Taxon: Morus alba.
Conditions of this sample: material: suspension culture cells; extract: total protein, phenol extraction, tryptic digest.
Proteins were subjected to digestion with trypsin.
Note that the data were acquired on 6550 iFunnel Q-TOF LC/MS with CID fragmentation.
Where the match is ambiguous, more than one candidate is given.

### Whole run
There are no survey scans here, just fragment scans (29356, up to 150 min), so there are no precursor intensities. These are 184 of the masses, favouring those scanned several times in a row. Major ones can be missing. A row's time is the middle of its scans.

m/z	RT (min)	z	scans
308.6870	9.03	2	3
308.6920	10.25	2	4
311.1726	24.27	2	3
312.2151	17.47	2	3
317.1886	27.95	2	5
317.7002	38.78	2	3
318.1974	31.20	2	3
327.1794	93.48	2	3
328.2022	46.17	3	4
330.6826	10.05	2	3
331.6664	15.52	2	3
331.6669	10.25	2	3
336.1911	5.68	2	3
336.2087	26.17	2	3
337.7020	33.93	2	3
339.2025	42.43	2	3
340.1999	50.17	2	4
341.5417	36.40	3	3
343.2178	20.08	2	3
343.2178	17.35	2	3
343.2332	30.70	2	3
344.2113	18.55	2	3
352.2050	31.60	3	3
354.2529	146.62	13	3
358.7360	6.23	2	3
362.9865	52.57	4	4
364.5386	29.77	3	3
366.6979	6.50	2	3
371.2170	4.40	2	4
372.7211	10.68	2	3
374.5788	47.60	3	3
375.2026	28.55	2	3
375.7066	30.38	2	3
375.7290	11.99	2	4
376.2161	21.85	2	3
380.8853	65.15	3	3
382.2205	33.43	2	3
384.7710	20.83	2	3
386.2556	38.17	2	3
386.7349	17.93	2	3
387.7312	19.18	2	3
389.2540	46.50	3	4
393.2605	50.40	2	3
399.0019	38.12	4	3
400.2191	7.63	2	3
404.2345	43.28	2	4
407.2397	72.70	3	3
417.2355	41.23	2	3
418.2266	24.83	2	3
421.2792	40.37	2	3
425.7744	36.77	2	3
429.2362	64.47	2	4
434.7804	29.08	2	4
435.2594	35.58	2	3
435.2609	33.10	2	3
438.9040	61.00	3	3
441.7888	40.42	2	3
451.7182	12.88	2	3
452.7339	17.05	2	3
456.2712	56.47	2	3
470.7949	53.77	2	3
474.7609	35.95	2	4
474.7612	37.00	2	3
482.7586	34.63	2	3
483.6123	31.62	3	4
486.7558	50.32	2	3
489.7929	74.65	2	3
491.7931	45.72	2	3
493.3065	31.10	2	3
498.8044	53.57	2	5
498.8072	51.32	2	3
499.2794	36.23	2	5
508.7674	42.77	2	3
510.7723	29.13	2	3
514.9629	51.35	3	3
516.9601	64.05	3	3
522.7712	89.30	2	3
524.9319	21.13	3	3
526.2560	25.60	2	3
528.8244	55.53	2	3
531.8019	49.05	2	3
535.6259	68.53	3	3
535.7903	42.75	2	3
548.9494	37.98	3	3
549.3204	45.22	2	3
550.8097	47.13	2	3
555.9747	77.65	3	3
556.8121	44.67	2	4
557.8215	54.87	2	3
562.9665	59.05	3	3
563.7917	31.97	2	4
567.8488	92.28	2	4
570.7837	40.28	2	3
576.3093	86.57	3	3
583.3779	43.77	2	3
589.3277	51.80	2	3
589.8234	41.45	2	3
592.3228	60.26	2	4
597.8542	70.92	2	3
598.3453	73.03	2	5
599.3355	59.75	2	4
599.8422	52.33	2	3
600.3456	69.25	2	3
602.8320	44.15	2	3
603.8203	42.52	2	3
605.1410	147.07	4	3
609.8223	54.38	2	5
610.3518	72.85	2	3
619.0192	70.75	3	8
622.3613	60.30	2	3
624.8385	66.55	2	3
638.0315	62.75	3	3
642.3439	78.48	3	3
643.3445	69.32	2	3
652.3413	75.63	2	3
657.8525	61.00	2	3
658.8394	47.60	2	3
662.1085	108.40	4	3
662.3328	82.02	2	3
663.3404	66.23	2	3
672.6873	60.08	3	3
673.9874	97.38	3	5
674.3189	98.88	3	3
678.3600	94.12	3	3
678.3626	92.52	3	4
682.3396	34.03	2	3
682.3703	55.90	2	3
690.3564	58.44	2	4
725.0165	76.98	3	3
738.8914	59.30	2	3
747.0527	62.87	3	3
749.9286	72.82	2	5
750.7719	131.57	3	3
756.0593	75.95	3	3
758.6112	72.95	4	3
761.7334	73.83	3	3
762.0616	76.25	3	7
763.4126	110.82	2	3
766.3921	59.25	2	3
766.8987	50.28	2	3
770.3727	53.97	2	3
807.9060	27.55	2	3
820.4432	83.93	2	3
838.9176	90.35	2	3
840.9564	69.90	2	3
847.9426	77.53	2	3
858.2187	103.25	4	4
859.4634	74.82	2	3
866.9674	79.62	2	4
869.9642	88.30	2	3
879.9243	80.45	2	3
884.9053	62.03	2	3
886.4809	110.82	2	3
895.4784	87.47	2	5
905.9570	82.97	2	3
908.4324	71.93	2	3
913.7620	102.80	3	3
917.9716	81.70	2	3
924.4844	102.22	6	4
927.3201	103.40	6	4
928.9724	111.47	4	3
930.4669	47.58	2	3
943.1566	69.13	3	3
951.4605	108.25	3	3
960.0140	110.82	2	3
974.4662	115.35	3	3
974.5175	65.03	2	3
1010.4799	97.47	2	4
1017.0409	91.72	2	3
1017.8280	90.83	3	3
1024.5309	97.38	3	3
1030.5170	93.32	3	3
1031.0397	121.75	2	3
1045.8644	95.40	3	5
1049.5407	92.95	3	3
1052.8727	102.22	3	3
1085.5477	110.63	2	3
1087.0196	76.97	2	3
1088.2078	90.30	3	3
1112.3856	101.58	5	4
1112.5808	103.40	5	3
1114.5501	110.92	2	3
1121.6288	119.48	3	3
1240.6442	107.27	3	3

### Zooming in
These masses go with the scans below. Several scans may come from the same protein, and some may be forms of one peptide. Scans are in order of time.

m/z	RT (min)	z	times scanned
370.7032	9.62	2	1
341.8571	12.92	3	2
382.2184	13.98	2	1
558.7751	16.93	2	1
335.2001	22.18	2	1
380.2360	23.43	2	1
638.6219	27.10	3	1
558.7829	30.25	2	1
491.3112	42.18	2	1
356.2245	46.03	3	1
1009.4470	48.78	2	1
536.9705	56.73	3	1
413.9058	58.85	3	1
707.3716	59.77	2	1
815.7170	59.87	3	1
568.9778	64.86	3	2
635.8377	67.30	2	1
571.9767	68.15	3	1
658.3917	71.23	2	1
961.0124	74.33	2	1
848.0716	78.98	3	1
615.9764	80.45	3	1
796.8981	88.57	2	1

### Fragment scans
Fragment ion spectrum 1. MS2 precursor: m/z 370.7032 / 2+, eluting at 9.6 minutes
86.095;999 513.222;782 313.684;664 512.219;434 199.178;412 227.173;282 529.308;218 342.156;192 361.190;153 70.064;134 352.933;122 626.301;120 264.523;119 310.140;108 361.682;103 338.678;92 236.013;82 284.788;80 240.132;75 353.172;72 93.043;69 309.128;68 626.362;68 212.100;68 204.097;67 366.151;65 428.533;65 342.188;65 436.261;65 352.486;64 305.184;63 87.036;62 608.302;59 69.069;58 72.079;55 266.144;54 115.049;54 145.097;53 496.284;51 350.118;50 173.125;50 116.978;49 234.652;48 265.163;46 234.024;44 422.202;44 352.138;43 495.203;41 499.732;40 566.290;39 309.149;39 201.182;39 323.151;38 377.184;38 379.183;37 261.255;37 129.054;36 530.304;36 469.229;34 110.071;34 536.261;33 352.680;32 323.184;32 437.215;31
Explained peaks:
313.684	y6(2+)
529.308	y5
70.064	immonium P
626.362	y6
212.100	b3
72.079	immonium V
115.049	b2
265.163	y5(2+)
566.290	b7
Proposed sequence: GGPPSAVR
How sure: weak, 55%
From: ER membrane protein complex subunit 10 (L484_005580, W9S3W5, Morus notabilis), if the peptide is right

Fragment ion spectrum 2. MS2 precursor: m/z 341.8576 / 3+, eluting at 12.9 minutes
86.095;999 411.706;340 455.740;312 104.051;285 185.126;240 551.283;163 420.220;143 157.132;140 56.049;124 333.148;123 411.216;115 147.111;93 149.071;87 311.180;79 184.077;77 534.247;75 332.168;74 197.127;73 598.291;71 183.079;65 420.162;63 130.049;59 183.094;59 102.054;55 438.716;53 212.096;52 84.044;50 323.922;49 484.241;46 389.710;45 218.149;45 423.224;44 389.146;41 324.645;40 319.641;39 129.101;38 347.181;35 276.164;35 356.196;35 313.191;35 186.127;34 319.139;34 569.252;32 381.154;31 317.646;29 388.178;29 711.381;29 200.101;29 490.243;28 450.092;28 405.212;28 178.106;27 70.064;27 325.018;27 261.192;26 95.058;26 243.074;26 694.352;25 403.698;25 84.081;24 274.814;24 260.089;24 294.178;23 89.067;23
Explained peaks:
86.095	immonium L/I
411.706	y7-NH3(2+)
455.740	y8(2+)
185.126	b2
420.220	y7(2+)
157.132	a2
411.216	y7-H2O(2+)
147.111	y1
598.291	y5
102.054	immonium E
84.044	immonium E-H2O
218.149	y2
129.101	y1-H2O
356.196	y6(2+)
313.191	b3
711.381	y6
200.101	internal-AQ
178.106	y3(2+)
694.352	y6-NH3
84.081	immonium K-NH3
Proposed sequence: LAQLNEHAK
How sure: very strong, 99%
From: Importin subunit alpha (L484_006217, W9R5N1, Morus notabilis)

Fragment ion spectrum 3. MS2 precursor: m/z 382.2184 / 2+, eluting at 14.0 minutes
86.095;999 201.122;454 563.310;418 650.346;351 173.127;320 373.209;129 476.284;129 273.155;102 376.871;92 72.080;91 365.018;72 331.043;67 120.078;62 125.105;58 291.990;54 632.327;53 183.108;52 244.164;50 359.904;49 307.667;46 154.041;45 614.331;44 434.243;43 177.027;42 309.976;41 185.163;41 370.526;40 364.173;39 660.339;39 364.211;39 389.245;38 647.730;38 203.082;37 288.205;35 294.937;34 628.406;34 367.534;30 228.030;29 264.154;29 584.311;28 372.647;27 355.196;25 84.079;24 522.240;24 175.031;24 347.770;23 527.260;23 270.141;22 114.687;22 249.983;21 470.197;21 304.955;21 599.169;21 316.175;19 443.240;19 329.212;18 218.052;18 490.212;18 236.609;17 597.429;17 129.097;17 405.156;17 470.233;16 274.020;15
Explained peaks:
86.095	immonium L/I
201.122	b2
563.310	y5
650.346	y6
173.127	a2
373.209	precursor-H2O(2+)
476.284	y4
273.155	y5-H2O(2+)
632.327	y6-H2O
389.245	y3
288.205	y2
270.141	b3-H2O
Proposed sequence: LSSSTLR
How sure: very strong, 98%
From: pantetheine-phosphate adenylyltransferase (L484_014601, W9QYS2, Morus notabilis)

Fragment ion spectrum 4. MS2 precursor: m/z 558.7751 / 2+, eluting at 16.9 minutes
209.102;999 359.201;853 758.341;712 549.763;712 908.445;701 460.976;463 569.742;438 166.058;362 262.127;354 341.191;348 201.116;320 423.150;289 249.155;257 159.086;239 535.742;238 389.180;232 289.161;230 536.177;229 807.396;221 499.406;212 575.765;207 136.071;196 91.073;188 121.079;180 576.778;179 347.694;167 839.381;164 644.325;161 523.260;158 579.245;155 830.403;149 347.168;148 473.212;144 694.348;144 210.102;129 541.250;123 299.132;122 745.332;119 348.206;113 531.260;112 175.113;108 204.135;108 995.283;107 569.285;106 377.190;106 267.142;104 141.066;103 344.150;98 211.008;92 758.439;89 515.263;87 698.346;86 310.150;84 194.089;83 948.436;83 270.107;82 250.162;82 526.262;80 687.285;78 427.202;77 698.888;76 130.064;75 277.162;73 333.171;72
Explained peaks:
209.102	b2
359.201	y3
758.341	b7
549.763	precursor-H2O(2+)
908.445	y8
341.191	y3-H2O
807.396	y7
644.325	y6
523.260	y9(2+)
473.212	b4
531.260	y5
310.150	b3
270.107	internal-GDP
Proposed sequence: AHTYLGDPSR
How sure: very strong, 99%
From: Acetolactate synthase (L484_001099, W9R5V6, Morus notabilis)

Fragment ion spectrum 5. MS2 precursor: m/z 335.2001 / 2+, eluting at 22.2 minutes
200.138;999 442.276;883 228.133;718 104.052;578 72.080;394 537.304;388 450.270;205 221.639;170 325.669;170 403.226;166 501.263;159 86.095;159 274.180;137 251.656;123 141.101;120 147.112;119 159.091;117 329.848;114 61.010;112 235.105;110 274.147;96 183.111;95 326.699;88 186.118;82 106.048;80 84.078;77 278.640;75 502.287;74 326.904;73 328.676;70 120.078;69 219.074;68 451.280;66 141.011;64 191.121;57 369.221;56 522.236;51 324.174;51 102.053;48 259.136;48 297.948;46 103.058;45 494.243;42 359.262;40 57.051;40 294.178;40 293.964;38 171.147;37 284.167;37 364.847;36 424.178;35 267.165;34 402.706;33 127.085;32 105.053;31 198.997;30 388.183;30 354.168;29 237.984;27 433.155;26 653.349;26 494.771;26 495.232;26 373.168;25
Explained peaks: none made
Proposed sequence: unidentified

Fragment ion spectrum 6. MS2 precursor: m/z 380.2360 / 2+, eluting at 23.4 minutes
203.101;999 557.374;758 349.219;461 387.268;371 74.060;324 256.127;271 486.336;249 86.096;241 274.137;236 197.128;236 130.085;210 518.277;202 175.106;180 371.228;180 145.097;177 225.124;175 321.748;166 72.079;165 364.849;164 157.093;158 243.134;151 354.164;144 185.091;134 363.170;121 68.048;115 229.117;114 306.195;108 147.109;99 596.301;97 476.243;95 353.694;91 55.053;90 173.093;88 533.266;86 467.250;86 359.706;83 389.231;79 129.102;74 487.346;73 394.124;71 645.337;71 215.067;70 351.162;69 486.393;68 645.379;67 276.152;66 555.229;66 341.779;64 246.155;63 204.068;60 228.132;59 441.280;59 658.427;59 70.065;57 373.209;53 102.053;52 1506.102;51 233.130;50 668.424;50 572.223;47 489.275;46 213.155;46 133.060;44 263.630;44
Explained peaks:
203.101	b2
557.374	y5
387.268	y3
74.060	a1
256.127	b3-H2O
486.336	y4
86.096	immonium L/I
274.137	b3
175.106	a2
371.228	precursor-H2O(2+)
72.079	immonium V
185.091	b2-H2O
658.427	y6
373.209	b4
Proposed sequence: TTAVLVR
How sure: strong, 90%
From: Probable bifunctional methylthioribulose-1-phosphate dehydratase/enolase-phosphatase E1 (L484_011320, W9R946, Morus notabilis)

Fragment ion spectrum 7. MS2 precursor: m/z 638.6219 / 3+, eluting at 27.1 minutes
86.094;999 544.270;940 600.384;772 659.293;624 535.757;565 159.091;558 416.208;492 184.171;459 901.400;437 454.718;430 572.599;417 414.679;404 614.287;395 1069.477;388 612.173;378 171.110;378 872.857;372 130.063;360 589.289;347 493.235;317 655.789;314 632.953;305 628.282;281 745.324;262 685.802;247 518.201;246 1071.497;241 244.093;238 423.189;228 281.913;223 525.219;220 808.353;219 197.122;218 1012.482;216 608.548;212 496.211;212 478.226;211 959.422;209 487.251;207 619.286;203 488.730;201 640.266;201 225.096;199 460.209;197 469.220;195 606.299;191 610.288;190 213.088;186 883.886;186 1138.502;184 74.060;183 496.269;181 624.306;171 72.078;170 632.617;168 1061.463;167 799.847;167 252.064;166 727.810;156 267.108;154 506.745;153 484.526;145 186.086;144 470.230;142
Explained peaks:
86.094	immonium L/I
544.270	y6
659.293	y7
159.091	immonium W
416.208	y4
414.679	y8-NH3(2+)
1069.477	b11
171.110	b2
632.953	precursor-NH3(3+)
628.282	b12(2+)
685.802	b13(2+)
244.093	internal-DGA
423.189	y8(2+)
808.353	y16(2+)
1012.482	b10
478.226	b9(2+)
959.422	y10
487.251	b5
619.286	b12-H2O(2+)
225.096	internal-SH
469.220	b9-H2O(2+)
606.299	b6-H2O
213.088	internal-PD
74.060	y1(2+)
624.306	b6
632.617	precursor-H2O(3+)
799.847	y16-NH3(2+)
267.108	internal-HE
506.745	b10(2+)
186.086	internal-GQ
470.230	b5-NH3
Proposed sequence: LGQTSHETTGGWDGAPDGK
How sure: strong, 90%
From: Endochitinase 1 (L484_014362, W9RKW6, Morus notabilis)

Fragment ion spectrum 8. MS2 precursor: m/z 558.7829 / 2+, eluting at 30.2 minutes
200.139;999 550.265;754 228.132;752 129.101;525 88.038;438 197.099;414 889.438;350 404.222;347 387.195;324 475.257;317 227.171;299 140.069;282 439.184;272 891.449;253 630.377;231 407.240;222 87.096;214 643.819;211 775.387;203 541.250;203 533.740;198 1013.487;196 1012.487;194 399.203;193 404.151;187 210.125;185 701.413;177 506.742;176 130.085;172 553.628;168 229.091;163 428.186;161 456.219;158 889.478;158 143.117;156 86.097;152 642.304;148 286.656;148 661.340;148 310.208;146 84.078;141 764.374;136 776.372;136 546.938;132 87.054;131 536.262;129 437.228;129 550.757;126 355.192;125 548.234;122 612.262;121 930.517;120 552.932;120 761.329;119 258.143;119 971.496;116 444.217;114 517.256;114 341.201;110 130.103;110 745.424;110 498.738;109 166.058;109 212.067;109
Explained peaks:
200.139	a2
550.265	precursor-NH3(2+)
228.132	b2
889.438	y7
404.222	y3
387.195	y3-NH3
475.257	y4
775.387	y6
210.125	b2-H2O
456.219	b4
86.097	immonium L/I
642.304	b5
661.340	y5
87.054	a1
Proposed sequence: NLNNWATQR
How sure: very strong, 99%
From: Activator of Hsp90 ATPase AHSA1-like N-terminal domain-containing protein (L484_020747, W9QUG2, Morus notabilis)

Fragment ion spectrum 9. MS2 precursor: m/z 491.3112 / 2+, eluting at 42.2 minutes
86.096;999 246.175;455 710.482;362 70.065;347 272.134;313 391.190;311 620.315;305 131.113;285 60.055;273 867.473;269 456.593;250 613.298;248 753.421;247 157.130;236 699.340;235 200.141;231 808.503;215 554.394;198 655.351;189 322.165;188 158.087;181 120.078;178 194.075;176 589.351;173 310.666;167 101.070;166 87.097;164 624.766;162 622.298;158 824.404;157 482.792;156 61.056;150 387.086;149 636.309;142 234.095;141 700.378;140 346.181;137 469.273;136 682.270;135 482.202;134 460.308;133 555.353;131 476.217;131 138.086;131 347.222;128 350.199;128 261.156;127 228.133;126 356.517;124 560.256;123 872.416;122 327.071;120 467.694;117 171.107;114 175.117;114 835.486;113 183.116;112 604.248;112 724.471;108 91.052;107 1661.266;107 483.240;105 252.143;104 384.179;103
Explained peaks: none made
Proposed sequence: not identified

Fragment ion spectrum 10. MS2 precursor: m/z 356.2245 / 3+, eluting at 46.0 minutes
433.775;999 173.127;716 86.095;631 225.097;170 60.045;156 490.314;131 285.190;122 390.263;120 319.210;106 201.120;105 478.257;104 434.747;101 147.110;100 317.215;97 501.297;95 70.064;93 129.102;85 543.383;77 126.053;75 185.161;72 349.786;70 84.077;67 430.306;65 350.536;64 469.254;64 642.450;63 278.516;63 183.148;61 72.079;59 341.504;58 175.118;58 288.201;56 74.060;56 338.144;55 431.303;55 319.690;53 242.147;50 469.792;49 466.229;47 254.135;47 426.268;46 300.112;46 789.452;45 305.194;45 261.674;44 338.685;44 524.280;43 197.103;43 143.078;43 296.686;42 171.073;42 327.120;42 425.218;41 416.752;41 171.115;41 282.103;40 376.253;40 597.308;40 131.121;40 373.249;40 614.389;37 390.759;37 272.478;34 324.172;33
Explained peaks:
433.775	y8(2+)
173.127	a2
86.095	immonium L/I
225.097	internal-SH
60.045	a1
490.314	y9(2+)
390.263	y7(2+)
201.120	b2
147.110	y1
317.215	y3
129.102	y1-H2O
543.383	y5
430.306	y4
642.450	y6
72.079	immonium V
74.060	y1(2+)
789.452	b8-H2O
524.280	b5
197.103	internal-SH-CO
425.218	b4
Proposed sequence: SISHVIIGLK
How sure: very strong, 99%
From: RuvB-like helicase (L484_009480, W9QZR4, Morus notabilis)

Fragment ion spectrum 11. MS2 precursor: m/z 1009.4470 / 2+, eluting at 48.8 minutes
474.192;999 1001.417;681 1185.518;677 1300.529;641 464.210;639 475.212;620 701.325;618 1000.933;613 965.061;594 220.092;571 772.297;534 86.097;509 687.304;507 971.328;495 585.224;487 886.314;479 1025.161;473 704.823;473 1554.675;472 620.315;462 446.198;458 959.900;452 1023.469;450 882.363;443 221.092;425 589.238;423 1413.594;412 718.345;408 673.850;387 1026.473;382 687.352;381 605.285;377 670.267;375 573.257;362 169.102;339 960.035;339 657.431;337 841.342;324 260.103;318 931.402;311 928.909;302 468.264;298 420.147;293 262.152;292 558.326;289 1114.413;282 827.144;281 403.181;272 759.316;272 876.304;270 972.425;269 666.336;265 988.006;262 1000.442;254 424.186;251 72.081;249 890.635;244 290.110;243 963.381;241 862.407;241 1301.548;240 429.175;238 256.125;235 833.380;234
Explained peaks:
474.192	b5-NH3
1185.518	y10
1300.529	y11
464.210	y5
701.325	b7-NH3
1000.933	precursor-NH3(2+)
220.092	y3
86.097	immonium L/I
1554.675	b13
620.315	y6
446.198	y5-H2O
959.900	y17(2+)
1413.594	y12
718.345	b7
841.342	y15-NH3(2+)
931.402	y16(2+)
1000.442	precursor-H2O(2+)
72.081	immonium V
862.407	y8
833.380	b8
Proposed sequence: VGYGNNLDC[Carbamidomethyl]YNQRPFGSG
How sure: very strong, 99%
From: a variant or close relative of Endochitinase 1 (L484_014362, W9RKW6, Morus notabilis)

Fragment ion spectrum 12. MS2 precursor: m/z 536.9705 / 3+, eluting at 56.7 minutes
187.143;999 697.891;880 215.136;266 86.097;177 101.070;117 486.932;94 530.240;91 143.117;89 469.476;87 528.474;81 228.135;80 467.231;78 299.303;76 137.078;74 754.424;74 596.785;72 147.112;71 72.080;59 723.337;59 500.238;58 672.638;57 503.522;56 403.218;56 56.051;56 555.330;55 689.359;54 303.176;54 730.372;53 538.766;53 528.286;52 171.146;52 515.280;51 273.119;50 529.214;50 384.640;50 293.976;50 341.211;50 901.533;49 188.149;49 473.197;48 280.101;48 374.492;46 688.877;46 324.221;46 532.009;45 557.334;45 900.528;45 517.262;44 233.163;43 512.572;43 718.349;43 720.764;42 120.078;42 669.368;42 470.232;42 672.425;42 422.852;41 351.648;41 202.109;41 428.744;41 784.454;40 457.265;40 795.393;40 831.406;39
Explained peaks: none made
Proposed sequence: unassigned

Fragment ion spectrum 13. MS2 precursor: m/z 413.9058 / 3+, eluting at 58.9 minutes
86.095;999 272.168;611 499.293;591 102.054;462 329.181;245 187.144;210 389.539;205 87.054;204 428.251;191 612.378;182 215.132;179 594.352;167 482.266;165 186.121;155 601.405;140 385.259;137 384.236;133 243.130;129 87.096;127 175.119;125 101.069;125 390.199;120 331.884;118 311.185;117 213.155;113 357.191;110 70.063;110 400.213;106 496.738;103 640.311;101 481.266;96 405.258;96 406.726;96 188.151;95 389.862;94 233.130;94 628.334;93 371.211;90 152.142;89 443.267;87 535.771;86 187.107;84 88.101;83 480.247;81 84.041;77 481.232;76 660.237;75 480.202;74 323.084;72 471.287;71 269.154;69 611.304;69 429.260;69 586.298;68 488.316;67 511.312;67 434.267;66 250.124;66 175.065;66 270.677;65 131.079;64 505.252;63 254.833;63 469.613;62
Explained peaks:
86.095	immonium L/I
272.168	y2
499.293	b5
102.054	immonium E
329.181	b3
187.144	a2
428.251	b4
612.378	b6
594.352	b6-H2O
482.266	b5-NH3
385.259	y3
175.119	y1
70.063	immonium P
628.334	y5
371.211	y6(2+)
611.304	y5-NH3
Proposed sequence: TLNVALENLPR
How sure: very strong, 99%
From: EF-hand domain-containing protein (L484_003233, W9QG68, Morus notabilis)

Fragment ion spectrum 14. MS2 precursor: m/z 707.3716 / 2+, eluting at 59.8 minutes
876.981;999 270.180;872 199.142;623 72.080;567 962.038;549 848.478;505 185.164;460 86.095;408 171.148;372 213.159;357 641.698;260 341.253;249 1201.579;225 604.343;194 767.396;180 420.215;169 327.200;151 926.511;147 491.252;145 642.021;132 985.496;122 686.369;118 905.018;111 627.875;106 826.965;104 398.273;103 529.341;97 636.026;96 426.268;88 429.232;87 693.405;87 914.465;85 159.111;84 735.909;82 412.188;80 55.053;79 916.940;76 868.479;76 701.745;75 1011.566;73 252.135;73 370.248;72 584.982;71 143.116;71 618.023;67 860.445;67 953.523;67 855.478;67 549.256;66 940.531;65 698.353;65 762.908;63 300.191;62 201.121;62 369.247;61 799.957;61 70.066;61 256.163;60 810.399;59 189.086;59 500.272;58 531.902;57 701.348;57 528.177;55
Explained peaks:
72.080	immonium V
185.164	a2
86.095	immonium L/I
213.159	b2
1201.579	y11
604.343	y6
767.396	y7
420.215	y4
491.252	y5
985.496	y9
429.232	b4
914.465	y8
549.256	y10-NH3(2+)
698.353	precursor-H2O(2+)
300.191	b3
810.399	b7
500.272	b5
Proposed sequence: IVSEAFYLATSGR
How sure: very strong, 99%
From: Acetolactate synthase (L484_001099, W9R5V6, Morus notabilis)

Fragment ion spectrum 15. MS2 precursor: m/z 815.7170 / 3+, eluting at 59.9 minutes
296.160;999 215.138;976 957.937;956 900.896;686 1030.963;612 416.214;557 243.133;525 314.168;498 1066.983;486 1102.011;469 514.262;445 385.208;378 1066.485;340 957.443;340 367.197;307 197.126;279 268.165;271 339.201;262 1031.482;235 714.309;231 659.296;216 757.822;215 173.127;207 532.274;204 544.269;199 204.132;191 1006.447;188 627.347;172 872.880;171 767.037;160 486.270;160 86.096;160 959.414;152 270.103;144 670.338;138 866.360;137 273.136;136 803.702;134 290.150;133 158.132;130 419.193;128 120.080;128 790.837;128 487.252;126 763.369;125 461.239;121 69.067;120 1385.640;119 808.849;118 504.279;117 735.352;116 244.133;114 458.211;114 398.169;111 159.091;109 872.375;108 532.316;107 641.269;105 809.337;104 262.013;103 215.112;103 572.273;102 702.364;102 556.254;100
Compared with scan 7, the neutral mass is about 531.29 Da heavier. The peaks in common include scan 7's y4, y6, y7 and y10.
Explained peaks:
296.160	b3-H2O
215.138	a2
900.896	y18(2+)
1030.963	y20(2+)
416.214	y4
243.133	b2
314.168	b3
1066.983	y21(2+) 13C
1102.011	y22(2+)
514.262	b5-H2O
385.208	b4
1066.485	y21(2+)
957.443	y19(2+)
367.197	b4-H2O
714.309	y14(2+)
659.296	y7
757.822	y15(2+)
532.274	b5
544.269	y6
204.132	y2
1006.447	b20-H2O(2+)
627.347	b6-H2O
872.880	y17(2+) 13C
86.096	immonium L/I
959.414	y10
290.150	internal-AAF
120.080	immonium F
487.252	y5
763.369	b15-H2O(2+)
504.279	a5
735.352	b14-NH3(2+)
244.133	y5(2+)
159.091	immonium W
872.375	y17(2+)
Proposed sequence: EIAAFLGQTSHETTGGWDGAPDGK
How sure: very strong, 99%
From: Endochitinase 1 (L484_014362, W9RKW6, Morus notabilis)

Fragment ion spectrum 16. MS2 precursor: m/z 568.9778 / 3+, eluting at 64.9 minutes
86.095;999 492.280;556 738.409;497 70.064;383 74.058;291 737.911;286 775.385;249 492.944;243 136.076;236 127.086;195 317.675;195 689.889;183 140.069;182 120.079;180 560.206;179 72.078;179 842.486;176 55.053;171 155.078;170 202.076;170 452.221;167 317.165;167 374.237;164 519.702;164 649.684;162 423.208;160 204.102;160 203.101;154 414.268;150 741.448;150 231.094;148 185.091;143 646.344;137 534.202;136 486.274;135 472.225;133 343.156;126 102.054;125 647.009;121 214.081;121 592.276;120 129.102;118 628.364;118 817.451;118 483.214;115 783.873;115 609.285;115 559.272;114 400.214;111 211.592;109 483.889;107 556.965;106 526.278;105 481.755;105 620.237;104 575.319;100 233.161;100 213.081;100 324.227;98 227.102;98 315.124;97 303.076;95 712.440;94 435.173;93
Explained peaks:
86.095	immonium L/I
775.385	y8
136.076	immonium Y
72.078	immonium V
374.237	y4
646.344	y7
102.054	immonium E
129.102	y1-H2O
817.451	b8
526.278	y10(2+)
575.319	y6
Proposed sequence: VAVGDVIYIEANSGAVK
How sure: strong, 90%
From: RuvB-like helicase (L484_009480, W9QZR4, Morus notabilis)

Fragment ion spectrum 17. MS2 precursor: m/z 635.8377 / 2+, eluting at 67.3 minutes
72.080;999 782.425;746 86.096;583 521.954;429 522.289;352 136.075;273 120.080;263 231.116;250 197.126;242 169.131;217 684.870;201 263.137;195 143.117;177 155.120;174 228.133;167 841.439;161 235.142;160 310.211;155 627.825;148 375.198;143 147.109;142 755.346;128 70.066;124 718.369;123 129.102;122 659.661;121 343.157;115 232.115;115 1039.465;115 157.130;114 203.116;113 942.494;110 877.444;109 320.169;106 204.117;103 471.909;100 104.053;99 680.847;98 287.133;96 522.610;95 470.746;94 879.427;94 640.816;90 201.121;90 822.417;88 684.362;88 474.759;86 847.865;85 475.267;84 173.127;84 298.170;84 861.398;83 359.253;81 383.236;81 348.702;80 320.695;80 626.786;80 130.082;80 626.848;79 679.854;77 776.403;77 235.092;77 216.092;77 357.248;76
Explained peaks: none made
Proposed sequence: none found

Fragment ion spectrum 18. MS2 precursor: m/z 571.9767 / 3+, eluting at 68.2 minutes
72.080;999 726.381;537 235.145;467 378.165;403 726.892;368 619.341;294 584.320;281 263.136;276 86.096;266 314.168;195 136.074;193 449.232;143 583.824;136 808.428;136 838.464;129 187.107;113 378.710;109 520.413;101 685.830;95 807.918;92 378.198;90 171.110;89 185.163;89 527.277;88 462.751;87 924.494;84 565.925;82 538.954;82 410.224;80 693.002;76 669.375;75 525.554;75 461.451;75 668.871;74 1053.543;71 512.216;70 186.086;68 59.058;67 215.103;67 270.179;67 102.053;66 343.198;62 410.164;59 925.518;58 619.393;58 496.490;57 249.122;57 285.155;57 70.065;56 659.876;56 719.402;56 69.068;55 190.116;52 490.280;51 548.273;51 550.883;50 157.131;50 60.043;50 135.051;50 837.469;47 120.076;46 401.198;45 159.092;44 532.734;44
Explained peaks:
72.080	immonium V
726.381	y13(2+)
235.145	a2
378.165	b3
619.341	y11(2+)
263.136	b2
86.096	immonium L/I
314.168	y5(2+)
136.074	immonium Y
583.824	y10(2+)
187.107	internal-DV-CO
807.918	y14(2+)
527.277	y9(2+)
462.751	y8(2+)
924.494	y8
669.375	y12(2+) 13C
668.871	y12(2+)
1053.543	y9
215.103	internal-DV
102.053	immonium E
70.065	immonium P
659.876	y12-H2O(2+)
490.280	y4
548.273	b5
60.043	immonium S
837.469	y7
Proposed sequence: VYDVAIESPLHFAPR
How sure: strong, 90%
From: Threonine dehydratase (L484_022629, W9RGL2, Morus notabilis)

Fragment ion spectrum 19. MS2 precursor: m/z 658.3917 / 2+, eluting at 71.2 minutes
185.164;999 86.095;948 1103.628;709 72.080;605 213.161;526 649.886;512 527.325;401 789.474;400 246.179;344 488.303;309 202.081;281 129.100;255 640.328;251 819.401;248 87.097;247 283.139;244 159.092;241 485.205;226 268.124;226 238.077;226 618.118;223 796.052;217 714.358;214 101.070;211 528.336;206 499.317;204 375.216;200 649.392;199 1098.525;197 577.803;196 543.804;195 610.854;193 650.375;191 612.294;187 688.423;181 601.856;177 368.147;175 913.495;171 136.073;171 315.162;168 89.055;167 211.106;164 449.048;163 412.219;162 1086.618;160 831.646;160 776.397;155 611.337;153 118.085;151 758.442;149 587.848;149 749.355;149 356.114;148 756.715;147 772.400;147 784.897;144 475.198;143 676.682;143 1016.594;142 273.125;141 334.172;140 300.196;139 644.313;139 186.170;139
Explained peaks:
185.164	a2
86.095	immonium L/I
1103.628	y10
72.080	immonium V
213.161	b2
649.886	precursor-NH3(2+)
527.325	b5
789.474	y7
246.179	y2
488.303	y4
202.081	internal-SN
649.392	precursor-H2O(2+)
543.804	y10-NH3(2+)
688.423	y6
601.856	y11(2+)
1086.618	y10-NH3
611.337	b6-NH3
1016.594	y9
300.196	b3
Proposed sequence: LVSNLTSIIEVK
How sure: strong, 90%
From: Protein INVOLVED IN DE NOVO 2 (L484_011413, W9S8M7, Morus notabilis)

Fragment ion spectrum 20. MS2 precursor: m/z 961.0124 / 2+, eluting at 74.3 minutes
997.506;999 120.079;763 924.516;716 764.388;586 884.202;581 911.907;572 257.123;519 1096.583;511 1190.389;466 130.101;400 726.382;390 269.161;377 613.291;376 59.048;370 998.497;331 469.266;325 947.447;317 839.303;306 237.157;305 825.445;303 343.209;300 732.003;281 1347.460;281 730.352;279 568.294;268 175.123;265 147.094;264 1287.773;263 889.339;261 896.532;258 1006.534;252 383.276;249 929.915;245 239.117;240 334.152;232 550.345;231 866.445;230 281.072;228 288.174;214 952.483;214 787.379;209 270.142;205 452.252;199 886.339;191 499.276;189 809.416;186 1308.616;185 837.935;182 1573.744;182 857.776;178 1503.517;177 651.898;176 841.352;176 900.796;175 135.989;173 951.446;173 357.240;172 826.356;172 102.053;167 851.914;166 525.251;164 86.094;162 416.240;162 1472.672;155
Explained peaks:
997.506	y8
924.516	b8
1096.583	y9
726.382	b6
613.291	b5
825.445	b7
952.483	precursor-NH3(2+)
837.935	y14-H2O(2+)
86.094	immonium L/I
Proposed sequence: DIQQQLVVPNWDQPLK
How sure: strong, 90%
From: Acetolactate synthase (L484_001099, W9R5V6, Morus notabilis)

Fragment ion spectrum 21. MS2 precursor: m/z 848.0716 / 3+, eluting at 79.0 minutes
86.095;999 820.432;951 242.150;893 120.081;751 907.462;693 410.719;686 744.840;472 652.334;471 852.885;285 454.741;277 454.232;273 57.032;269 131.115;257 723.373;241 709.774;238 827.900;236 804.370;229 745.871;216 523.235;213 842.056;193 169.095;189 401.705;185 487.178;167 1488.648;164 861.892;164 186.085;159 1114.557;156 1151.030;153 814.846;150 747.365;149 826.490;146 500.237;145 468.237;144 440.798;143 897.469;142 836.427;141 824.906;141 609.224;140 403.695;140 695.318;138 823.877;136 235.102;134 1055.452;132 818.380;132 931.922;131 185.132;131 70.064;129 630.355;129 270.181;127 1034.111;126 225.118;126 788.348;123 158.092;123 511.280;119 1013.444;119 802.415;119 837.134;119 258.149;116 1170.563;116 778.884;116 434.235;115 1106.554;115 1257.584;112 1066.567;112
Explained peaks:
86.095	immonium L/I
820.432	y8
242.150	b2
120.081	immonium F
907.462	y9
410.719	y8(2+)
744.840	b13(2+)
652.334	y6
852.885	b15-H2O(2+)
454.232	y9(2+)
723.373	y7
842.056	precursor-H2O(3+)
1488.648	b13
861.892	b15(2+)
1114.557	b9
1151.030	y21(2+)
823.877	y16(2+)
818.380	b14(2+)
70.064	immonium P
630.355	b5
788.348	y15(2+)
158.092	y1-NH3
802.415	y8-H2O
Proposed sequence: IQFQLEHAFGDSDFSPAGTFTAR
How sure: strong, 90%
From: ER membrane protein complex subunit 10 (L484_005580, W9S3W5, Morus notabilis)

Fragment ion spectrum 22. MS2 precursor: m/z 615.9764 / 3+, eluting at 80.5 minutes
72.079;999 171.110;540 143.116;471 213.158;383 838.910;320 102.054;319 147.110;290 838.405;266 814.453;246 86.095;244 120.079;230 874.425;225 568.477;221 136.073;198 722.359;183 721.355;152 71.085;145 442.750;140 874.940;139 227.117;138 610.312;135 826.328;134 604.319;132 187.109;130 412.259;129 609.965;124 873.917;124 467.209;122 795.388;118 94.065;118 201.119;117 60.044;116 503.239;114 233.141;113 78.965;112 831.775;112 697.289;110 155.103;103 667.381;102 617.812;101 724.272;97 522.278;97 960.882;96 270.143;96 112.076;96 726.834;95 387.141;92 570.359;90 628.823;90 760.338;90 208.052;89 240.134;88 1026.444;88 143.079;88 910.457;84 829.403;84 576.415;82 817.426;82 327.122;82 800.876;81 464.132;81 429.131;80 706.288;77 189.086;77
Explained peaks:
72.079	immonium V
171.110	b2
143.116	a2
213.158	internal-VL
838.910	y14(2+) 13C
147.110	y1
838.405	y14(2+)
814.453	y7
86.095	immonium L/I
120.079	immonium F
874.425	y15(2+) 13C
136.073	immonium Y
721.355	y12(2+)
610.312	precursor-NH3(3+)
609.965	precursor-H2O(3+)
873.917	y15(2+)
60.044	immonium S
667.381	y6
240.134	b3-H2O
829.403	y14-H2O(2+)
Proposed sequence: VASFSYYDVFGNVLHK
How sure: strong, 90%
From: Purple acid phosphatase (L484_019286, W9SG88, Morus notabilis)

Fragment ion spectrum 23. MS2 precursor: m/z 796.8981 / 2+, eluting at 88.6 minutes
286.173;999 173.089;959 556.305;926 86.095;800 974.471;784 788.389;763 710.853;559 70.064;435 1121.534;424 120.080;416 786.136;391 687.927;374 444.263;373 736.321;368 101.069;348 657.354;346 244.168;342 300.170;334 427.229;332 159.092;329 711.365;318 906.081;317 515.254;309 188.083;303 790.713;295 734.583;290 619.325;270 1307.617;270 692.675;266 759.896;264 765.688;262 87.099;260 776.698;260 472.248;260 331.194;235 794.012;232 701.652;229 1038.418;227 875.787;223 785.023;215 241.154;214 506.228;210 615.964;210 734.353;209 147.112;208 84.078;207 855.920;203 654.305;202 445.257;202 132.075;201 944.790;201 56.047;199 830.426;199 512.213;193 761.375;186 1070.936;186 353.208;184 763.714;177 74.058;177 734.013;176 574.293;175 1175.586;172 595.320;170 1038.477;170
Explained peaks:
286.173	b3
173.089	b2
556.305	y5
86.095	immonium L/I
974.471	y8
788.389	y7
710.853	y11(2+)
70.064	immonium P
1121.534	y9
120.080	immonium F
101.069	immonium Q
657.354	y6
244.168	y2
300.170	internal-LW
159.092	immonium W
619.325	b5
1307.617	y10
472.248	b4
331.194	y3
147.112	y1
654.305	y10(2+)
74.058	a1
Proposed sequence: TALWFWMTPQSPK
How sure: very strong, 99%
From: Endochitinase 1 (L484_014362, W9RKW6, Morus notabilis)

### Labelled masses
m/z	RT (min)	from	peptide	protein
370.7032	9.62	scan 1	GGPPSAVR (uncertain)	ER membrane protein complex subunit 10 (W9S3W5), if the peptide is right
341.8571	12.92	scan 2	LAQLNEHAK	Importin subunit alpha (W9R5N1)
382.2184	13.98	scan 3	LSSSTLR	pantetheine-phosphate adenylyltransferase (W9QYS2)
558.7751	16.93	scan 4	AHTYLGDPSR	Acetolactate synthase (W9R5V6)
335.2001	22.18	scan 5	not assigned	-
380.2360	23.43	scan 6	TTAVLVR	Probable bifunctional methylthioribulose-1-phosphate dehydratase/enolase-phosphatase E1 (W9R946)
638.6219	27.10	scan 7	LGQTSHETTGGWDGAPDGK	Endochitinase 1 (W9RKW6)
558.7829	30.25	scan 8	NLNNWATQR	Activator of Hsp90 ATPase AHSA1-like N-terminal domain-containing protein (W9QUG2)
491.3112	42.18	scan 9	not assigned	-
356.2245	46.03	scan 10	SISHVIIGLK	RuvB-like helicase (W9QZR4)
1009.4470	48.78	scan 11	VGYGNNLDC[Carbamidomethyl]YNQRPFGSG	a variant or close relative of Endochitinase 1 (W9RKW6)
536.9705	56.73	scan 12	not assigned	-
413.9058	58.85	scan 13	TLNVALENLPR	EF-hand domain-containing protein (W9QG68)
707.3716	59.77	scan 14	IVSEAFYLATSGR	Acetolactate synthase (W9R5V6)
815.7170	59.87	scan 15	EIAAFLGQTSHETTGGWDGAPDGK	Endochitinase 1 (W9RKW6)
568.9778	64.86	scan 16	VAVGDVIYIEANSGAVK	RuvB-like helicase (W9QZR4)
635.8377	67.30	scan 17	not assigned	-
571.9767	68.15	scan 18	VYDVAIESPLHFAPR	Threonine dehydratase (W9RGL2)
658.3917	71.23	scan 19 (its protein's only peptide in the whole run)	LVSNLTSIIEVK	Protein INVOLVED IN DE NOVO 2 (W9S8M7) (rests on one peptide)
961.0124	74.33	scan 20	DIQQQLVVPNWDQPLK	Acetolactate synthase (W9R5V6)
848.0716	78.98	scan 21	IQFQLEHAFGDSDFSPAGTFTAR	ER membrane protein complex subunit 10 (W9S3W5)
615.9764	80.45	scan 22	VASFSYYDVFGNVLHK	Purple acid phosphatase (W9SG88)
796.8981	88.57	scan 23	TALWFWMTPQSPK	Endochitinase 1 (W9RKW6)

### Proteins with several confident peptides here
- Scans 4, 14 and 20: 3 peptides of Acetolactate synthase (L484_001099, W9R5V6, Morus notabilis). These scans cover residues 229-241, 252-267 and 580-589 of its 666 residues.
- Scans 7, 11, 15 and 23: 4 peptides of Endochitinase 1 (L484_014362, W9RKW6, Morus notabilis) or of its close relatives.
- Scans 10 and 16: 2 peptides of RuvB-like helicase (L484_009480, W9QZR4, Morus notabilis). These scans cover residues 151-160 and 183-199 of its 430 residues.